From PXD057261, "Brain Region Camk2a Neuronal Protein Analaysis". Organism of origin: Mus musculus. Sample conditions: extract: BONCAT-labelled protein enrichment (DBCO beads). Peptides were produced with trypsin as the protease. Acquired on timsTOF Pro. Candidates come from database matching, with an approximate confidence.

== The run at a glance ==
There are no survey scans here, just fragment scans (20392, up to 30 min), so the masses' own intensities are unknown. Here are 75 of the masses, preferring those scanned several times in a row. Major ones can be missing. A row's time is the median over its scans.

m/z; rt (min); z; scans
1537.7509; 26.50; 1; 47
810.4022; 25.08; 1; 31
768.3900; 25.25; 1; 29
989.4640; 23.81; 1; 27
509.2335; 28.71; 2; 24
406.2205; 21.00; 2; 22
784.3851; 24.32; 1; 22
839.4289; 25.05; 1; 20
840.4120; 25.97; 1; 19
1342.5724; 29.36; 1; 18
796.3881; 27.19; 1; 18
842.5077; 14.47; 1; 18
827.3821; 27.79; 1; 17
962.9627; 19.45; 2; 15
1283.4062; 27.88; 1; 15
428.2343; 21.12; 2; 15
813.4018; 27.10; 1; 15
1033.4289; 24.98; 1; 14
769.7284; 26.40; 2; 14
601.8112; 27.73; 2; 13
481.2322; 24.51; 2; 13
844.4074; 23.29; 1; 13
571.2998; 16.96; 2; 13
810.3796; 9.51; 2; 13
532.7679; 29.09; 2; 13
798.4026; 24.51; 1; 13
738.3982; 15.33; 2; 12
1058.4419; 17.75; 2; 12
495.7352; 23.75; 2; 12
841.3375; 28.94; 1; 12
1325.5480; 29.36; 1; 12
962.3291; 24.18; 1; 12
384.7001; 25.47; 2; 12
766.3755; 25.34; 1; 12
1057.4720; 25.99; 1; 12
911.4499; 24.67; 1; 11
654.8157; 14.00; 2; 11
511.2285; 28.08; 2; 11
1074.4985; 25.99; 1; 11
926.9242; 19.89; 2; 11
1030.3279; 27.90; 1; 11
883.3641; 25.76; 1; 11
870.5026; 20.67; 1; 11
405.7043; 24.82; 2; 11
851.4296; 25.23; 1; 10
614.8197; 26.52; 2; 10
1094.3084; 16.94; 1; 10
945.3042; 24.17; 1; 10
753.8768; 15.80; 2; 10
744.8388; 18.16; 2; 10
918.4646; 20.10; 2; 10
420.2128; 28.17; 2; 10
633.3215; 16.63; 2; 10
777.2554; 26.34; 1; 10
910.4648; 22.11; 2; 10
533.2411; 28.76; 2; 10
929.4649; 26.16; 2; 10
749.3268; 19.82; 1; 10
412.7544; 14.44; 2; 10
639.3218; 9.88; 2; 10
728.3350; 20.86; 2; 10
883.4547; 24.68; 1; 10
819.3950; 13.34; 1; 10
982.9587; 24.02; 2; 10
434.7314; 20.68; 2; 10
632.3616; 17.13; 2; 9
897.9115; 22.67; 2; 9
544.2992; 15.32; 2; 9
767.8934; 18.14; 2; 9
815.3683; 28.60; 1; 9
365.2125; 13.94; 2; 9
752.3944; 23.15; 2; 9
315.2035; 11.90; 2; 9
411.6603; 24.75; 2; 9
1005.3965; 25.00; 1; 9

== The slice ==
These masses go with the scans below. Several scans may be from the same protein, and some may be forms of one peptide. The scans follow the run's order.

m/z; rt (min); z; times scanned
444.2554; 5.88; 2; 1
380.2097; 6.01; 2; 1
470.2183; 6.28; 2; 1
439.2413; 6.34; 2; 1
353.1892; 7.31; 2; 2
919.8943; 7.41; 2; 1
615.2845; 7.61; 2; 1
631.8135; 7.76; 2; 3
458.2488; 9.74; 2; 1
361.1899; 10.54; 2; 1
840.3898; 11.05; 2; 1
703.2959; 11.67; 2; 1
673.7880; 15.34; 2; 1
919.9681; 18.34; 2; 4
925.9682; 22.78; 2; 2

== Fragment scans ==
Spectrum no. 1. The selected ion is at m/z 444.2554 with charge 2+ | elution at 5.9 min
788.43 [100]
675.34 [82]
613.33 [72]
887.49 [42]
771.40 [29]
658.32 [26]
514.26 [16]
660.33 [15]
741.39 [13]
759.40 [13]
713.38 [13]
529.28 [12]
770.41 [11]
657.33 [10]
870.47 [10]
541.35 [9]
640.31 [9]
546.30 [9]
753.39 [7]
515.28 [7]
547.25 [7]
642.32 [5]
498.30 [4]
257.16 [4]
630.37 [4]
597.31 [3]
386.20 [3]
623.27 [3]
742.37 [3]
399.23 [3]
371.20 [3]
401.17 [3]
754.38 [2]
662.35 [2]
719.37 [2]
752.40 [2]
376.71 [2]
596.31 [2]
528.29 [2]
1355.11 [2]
Assignment: VLERDQK [0.90]
From: Vesicle-associated membrane protein 3 (Vamp3, P63024) (or a close relative)
Matched peaks: {"y2-H2O": 257.16, "b6^2": 371.20, "y6-NH3^2": 386.20, "LER internal": 399.23, "b4": 498.30, "LERD internal": 514.26, "y4-H2O": 528.29, "y4-NH3": 529.28, "y4": 546.30, "b5-NH3": 596.31, "b5": 613.33, "y5-H2O": 657.33, "y5-NH3": 658.32, "y5": 675.34, "b6": 741.39, "y6-H2O": 770.41, "y6-NH3": 771.40, "y6": 788.43, "p": 887.49}

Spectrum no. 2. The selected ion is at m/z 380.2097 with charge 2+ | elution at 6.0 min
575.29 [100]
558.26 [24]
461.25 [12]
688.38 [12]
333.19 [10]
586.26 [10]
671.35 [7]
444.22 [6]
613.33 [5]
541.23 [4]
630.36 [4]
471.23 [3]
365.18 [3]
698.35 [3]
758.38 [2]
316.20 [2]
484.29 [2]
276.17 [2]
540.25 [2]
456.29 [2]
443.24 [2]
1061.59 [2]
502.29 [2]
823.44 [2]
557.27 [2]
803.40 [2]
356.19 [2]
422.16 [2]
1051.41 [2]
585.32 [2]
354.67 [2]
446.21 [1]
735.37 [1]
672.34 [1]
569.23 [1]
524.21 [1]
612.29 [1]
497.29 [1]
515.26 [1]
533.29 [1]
Assignment: ALNQGTR [0.99]
From: CDP-diacylglycerol--inositol 3-phosphatidyltransferase (Cdipt, Q8VDP6)
Matched peaks: {"y2": 276.17, "y3": 333.19, "y4-H2O": 443.24, "y4-NH3": 444.22, "y4": 461.25, "y5-H2O": 557.27, "y5-NH3": 558.26, "y5": 575.29, "y6-NH3": 671.35, "y6": 688.38}

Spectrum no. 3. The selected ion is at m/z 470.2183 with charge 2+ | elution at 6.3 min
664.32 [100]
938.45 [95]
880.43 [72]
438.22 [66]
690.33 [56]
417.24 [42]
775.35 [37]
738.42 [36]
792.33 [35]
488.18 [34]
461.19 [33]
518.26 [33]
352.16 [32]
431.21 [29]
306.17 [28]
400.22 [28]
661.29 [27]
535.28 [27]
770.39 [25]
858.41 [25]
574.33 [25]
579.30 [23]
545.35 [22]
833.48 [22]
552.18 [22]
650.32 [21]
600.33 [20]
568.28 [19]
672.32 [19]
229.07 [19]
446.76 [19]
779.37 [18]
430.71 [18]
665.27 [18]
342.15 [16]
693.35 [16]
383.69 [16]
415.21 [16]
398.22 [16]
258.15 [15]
Assignment: M[Oxidation]QEM[Oxidation]LQK [0.90]
From: Septin-5 (Septin5, Q9Z2Q6)
Matched peaks: {"y2-NH3": 258.15, "p-CH4SO^2": 438.22, "b4-CH4SO": 488.18, "y4-NH3": 518.26, "b4": 552.18, "y5-CH4SO": 600.33, "y5": 664.32, "b5": 665.27}

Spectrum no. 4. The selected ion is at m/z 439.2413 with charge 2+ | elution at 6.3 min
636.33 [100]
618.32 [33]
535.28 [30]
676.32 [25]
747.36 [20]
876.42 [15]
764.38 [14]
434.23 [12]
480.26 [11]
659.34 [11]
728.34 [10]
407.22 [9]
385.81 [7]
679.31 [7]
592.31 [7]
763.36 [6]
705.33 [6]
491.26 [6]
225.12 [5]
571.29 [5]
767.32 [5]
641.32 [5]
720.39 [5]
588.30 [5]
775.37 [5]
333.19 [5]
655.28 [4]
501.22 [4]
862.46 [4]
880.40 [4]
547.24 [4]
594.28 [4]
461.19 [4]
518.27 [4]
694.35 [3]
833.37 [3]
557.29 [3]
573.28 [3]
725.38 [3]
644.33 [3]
Assignment: unassigned

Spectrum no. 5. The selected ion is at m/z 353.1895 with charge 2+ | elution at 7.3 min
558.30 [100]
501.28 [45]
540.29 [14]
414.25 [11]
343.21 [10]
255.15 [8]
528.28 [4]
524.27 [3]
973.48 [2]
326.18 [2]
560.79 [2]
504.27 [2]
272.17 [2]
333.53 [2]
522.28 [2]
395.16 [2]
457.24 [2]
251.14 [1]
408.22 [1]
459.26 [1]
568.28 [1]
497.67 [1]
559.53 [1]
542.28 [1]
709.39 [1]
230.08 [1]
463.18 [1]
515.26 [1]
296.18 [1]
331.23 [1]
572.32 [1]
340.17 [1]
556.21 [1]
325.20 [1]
Assignment: FGSAAPR [0.99]
From: Metabotropic glutamate receptor 2 (Grm2, Q14BI2)
Matched peaks: {"y5^2": 251.14, "y2-NH3": 255.15, "y2": 272.17, "y3-H2O": 325.20, "y3-NH3": 326.18, "y3": 343.21, "y4": 414.25, "y5": 501.28, "y6-H2O": 540.29, "y6": 558.30}

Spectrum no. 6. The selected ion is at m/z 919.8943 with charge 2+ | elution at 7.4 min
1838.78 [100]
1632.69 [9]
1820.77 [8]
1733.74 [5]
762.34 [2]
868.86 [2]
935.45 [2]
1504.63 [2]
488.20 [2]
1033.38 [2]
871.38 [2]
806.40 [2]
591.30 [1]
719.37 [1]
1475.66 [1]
Assignment: GEEATGC[Carbamidomethyl]AQESQRVETS [0.99]
From: CaM kinase-like vesicle-associated protein (Camkv, Q3UHL1)
Matched peaks: {"b5": 488.20, "y5": 591.30, "y6": 719.37, "y14^2": 762.34, "y7": 806.40, "y8": 935.45, "b10": 1033.38, "b15": 1632.69, "b16": 1733.74, "p": 1838.78}

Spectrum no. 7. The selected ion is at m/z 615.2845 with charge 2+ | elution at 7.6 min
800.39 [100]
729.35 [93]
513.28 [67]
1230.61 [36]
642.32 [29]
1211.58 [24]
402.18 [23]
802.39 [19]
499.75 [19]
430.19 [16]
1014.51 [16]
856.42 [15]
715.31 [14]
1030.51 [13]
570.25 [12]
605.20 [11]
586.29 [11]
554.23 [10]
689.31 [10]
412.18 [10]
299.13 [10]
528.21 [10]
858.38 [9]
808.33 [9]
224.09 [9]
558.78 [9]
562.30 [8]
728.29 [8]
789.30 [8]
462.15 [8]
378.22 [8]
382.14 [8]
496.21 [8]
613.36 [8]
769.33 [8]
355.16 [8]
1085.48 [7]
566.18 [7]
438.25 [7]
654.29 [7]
Assignment: AGSDVASEGPSPR [0.90]
From: Transmembrane protein 229A (Tmem229a, B9EJI9)
Matched peaks: {"b5-H2O": 412.18, "b5": 430.19, "y4-H2O": 438.25, "y5": 513.28, "b7-H2O": 570.25, "y6": 642.32, "y7": 729.35, "y8": 800.39, "y10": 1014.51}

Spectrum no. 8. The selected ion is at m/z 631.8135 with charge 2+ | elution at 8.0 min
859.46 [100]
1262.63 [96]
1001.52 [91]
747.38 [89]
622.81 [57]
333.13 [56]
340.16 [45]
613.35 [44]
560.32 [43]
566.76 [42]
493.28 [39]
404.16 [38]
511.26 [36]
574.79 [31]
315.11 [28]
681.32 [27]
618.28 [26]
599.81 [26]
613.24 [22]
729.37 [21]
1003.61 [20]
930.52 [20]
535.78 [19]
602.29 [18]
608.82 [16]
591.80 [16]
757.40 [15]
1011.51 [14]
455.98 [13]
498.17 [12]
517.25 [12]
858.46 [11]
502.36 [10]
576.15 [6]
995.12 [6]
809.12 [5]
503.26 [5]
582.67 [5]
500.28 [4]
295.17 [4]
Assignment: NM[Oxidation]AALDAADRAK [0.99]
From: CDP-diacylglycerol--inositol 3-phosphatidyltransferase (Cdipt, Q8VDP6)
Matched peaks: {"b3-H2O": 315.11, "b3": 333.13, "b4-CH4SO": 340.16, "b4": 404.16, "b5": 517.25, "y5": 560.32, "y11^2": 574.79, "p-CH4SO^2": 599.81, "y6-H2O": 613.35, "p-H2O^2": 622.81, "y8": 859.46, "y9": 930.52, "y10": 1001.52, "p": 1262.63}

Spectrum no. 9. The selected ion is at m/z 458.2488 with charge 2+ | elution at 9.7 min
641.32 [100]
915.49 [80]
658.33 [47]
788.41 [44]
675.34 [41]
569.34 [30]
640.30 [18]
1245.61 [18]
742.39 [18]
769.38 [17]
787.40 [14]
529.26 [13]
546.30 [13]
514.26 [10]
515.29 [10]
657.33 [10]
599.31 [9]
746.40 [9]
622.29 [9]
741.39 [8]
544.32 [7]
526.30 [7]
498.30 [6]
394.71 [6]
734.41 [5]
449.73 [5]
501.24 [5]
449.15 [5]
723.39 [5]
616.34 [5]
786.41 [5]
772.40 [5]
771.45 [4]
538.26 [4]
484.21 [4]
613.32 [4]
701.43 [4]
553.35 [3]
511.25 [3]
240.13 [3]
Compared with scan 1, this peptide measures about 27.99 Da heavier. The peaks in common include that scan's y4 and y5. Shifted by that mass: that scan's b4 to 526.30, b5 to 641.32, b6 to 769.38.
Assignment: [Formyl]-VLERDQK [0.75] / none of these [0.25]
From: Vesicle-associated membrane protein 3 (Vamp3, P63024) (or a close relative), if the peptide is right
Matched peaks: {"y6^2": 394.71, "p-NH3^2": 449.73, "a4": 498.30, "LERD internal": 514.26, "b4": 526.30, "y4": 546.30, "b5": 641.32, "y5-H2O": 657.33, "y5": 675.34, "a6": 741.39, "b6": 769.38, "p": 915.49}

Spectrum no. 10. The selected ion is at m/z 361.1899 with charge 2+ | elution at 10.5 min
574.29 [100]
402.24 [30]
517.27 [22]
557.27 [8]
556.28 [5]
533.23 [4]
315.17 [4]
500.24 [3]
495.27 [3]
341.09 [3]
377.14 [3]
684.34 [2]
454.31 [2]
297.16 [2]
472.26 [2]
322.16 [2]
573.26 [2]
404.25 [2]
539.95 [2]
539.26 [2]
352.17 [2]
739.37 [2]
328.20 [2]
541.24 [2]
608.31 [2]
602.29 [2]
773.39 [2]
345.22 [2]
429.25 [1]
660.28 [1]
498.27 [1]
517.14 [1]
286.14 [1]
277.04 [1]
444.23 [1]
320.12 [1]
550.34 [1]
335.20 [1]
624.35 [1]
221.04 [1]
Assignment: FGDGIGR [0.90]
From: Metabotropic glutamate receptor 2 (Grm2, Q14BI2)
Matched peaks: {"DGI internal": 286.14, "b3": 320.12, "y3-NH3": 328.20, "y3": 345.22, "b4": 377.14, "y4": 402.24, "y5-NH3": 500.24, "y5": 517.27, "y6-H2O": 556.28, "y6-NH3": 557.27, "y6": 574.29}

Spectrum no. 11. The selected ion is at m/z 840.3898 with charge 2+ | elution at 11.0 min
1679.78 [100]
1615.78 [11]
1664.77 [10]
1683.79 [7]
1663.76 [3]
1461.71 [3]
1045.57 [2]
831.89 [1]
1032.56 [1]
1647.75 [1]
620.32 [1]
Assignment: AM[Oxidation]ENGEIDLASEEKK [0.60] / none of these [0.40]
From: Oxysterol-binding protein-related protein 1 (Osbpl1a, Q91XL9), if the peptide is right
Matched peaks: {"y5": 620.32, "p-NH3^2": 831.89, "y9": 1032.56, "y13": 1461.71, "p": 1679.78}

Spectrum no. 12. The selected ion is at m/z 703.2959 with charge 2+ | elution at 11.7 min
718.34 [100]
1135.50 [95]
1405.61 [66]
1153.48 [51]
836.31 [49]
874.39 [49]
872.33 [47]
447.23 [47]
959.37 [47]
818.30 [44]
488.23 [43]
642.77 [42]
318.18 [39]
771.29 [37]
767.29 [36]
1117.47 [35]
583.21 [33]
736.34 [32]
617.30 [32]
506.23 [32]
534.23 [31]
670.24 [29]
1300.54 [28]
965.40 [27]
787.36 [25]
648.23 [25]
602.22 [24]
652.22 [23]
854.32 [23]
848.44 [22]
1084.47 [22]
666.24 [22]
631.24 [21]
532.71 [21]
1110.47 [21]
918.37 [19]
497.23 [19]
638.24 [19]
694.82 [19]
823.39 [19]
Assignment: AFVESTTSC[Carbamidomethyl]TSES [0.99]
From: Regulator of G-protein signaling 17 (Rgs17, Q9QZB0)
Matched peaks: {"b3": 318.18, "b4": 447.23, "y5": 583.21, "b6-H2O": 617.30, "y6-H2O": 652.22, "y6": 670.24, "b7-H2O": 718.34, "b7": 736.34, "y7": 771.29, "b8": 823.39, "y8-H2O": 854.32, "y8": 872.33, "y9": 959.37, "b9-H2O": 965.40, "b10": 1084.47, "b11-H2O": 1153.48, "b12": 1300.54}

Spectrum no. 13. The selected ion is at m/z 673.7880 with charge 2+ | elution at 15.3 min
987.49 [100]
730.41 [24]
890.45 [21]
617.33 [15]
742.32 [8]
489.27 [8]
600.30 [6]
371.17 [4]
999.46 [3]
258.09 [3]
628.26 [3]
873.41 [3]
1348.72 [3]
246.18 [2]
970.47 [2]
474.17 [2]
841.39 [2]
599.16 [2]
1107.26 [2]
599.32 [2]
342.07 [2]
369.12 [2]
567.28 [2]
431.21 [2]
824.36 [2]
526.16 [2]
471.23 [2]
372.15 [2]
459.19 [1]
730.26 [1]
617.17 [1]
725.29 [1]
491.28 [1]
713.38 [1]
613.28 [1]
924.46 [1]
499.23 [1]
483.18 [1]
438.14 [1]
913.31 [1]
Assignment: C[Pyro-carbamidomethyl]SEPC[Carbamidomethyl]LQNEVK [0.70] / none of these [0.30]
From: Metabotropic glutamate receptor 2 (Grm2, Q14BI2), if the peptide is right
Matched peaks: {"PC[Carbamidomethyl] internal": 258.09, "b3-H2O": 342.07, "PC[Carbamidomethyl]L internal": 371.17, "QNE internal": 372.15, "SEPC[Carbamidomethyl] internal": 474.17, "y4": 489.27, "PC[Carbamidomethyl]LQ internal": 499.23, "b5-H2O": 599.16, "y5-H2O": 599.32, "y5-NH3": 600.30, "PC[Carbamidomethyl]LQN internal": 613.28, "b5": 617.17, "y5": 617.33, "y6-NH3": 713.38, "b6": 730.26, "y6": 730.41, "PC[Carbamidomethyl]LQNE internal": 742.32, "y7-NH3": 873.41, "y7": 890.45, "y8-NH3": 970.47, "y8": 987.49}

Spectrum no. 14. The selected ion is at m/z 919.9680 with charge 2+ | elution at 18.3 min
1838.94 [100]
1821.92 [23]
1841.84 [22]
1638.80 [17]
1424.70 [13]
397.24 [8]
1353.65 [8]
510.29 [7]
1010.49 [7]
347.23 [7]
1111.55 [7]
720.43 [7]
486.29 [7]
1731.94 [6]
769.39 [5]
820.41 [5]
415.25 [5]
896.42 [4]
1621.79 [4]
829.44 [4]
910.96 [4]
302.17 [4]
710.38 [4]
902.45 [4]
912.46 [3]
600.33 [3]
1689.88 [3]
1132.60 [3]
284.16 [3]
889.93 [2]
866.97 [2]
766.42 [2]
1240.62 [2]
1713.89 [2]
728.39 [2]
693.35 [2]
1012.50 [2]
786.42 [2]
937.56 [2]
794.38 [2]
Assignment: SITIANQTNC[Carbamidomethyl]P[Oxidation]LYVTK [0.30] / none of these [0.70]
From: Dihydropyrimidinase-related protein 2 (Dpysl2, O08553), if the peptide is right
Matched peaks: {"b3-H2O": 284.16, "b3": 302.17, "y3": 347.23, "b4-H2O": 397.24, "b4": 415.25, "b5": 486.29, "y4": 510.29, "b6": 600.33, "b7-H2O": 710.38, "b7": 728.39, "y13^2": 769.39, "b8": 829.44, "p-H2O^2": 910.96, "y8": 1010.49, "y9": 1111.55, "y11": 1353.65, "y12": 1424.70, "y14-NH3": 1621.79, "y14": 1638.80, "p": 1838.94}

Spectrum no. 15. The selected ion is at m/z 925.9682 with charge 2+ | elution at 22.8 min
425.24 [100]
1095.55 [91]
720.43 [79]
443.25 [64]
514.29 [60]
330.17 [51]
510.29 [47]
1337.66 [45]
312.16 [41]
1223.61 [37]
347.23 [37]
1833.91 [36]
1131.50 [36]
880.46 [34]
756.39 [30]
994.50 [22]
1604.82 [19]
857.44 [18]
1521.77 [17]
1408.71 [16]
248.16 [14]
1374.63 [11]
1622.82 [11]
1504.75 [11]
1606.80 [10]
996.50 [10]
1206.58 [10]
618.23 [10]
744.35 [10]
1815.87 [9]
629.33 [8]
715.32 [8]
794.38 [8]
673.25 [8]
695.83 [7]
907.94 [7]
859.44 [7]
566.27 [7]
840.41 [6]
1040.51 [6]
Assignment: [Formyl]-SITIANQTNC[Carbamidomethyl]PLYVTK [0.90]
From: Dihydropyrimidinase-related protein 2 (Dpysl2, O08553)
Matched peaks: {"y2": 248.16, "b3-H2O": 312.16, "b3": 330.17, "y3": 347.23, "b4-H2O": 425.24, "b4": 443.25, "y4": 510.29, "b5": 514.29, "y6": 720.43, "b7": 756.39, "b8-NH3": 840.41, "b8": 857.44, "y15-H2O^2": 859.44, "y7": 880.46, "y8": 994.50, "y9": 1095.55, "b10": 1131.50, "y10-NH3": 1206.58, "y10": 1223.61, "y11": 1337.66, "y13-NH3": 1504.75, "y13": 1521.77, "y14-H2O": 1604.82, "y14": 1622.82}

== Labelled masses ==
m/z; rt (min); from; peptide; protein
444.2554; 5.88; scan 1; VLERDQK; Vamp3 (or a close relative)
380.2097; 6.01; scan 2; ALNQGTR; Cdipt
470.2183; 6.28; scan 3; M[Oxidation]QEM[Oxidation]LQK; Septin5
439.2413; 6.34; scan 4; unknown; -
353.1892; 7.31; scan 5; FGSAAPR; Grm2
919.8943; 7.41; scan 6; GEEATGC[Carbamidomethyl]AQESQRVETS; Camkv
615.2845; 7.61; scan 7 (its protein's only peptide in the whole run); AGSDVASEGPSPR; Tmem229a (rests on one peptide)
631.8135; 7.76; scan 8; NM[Oxidation]AALDAADRAK; Cdipt
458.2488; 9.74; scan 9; [Formyl]-VLERDQK (uncertain); Vamp3 (or a close relative), if the peptide is right
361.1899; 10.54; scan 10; FGDGIGR; Grm2
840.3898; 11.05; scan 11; AM[Oxidation]ENGEIDLASEEKK (uncertain); Osbpl1a, if the peptide is right
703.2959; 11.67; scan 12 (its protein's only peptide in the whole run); AFVESTTSC[Carbamidomethyl]TSES; Rgs17 (rests on one peptide)
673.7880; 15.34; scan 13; C[Pyro-carbamidomethyl]SEPC[Carbamidomethyl]LQNEVK (uncertain); Grm2, if the peptide is right
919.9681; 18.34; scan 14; SITIANQTNC[Carbamidomethyl]P[Oxidation]LYVTK (only a guess); Dpysl2, if the peptide is right
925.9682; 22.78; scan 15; [Formyl]-SITIANQTNC[Carbamidomethyl]PLYVTK; Dpysl2

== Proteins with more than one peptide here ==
- Scans 2 and 8: 2 peptides of CDP-diacylglycerol--inositol 3-phosphatidyltransferase (Cdipt, Q8VDP6). These scans cover residues 56-62 and 200-211 of its 213 residues.
- Scans 5 and 10: 2 peptides of Metabotropic glutamate receptor 2 (Grm2, Q14BI2). These scans cover residues 446-452 and 835-841 of its 872 residues. Scan 13 may belong here too.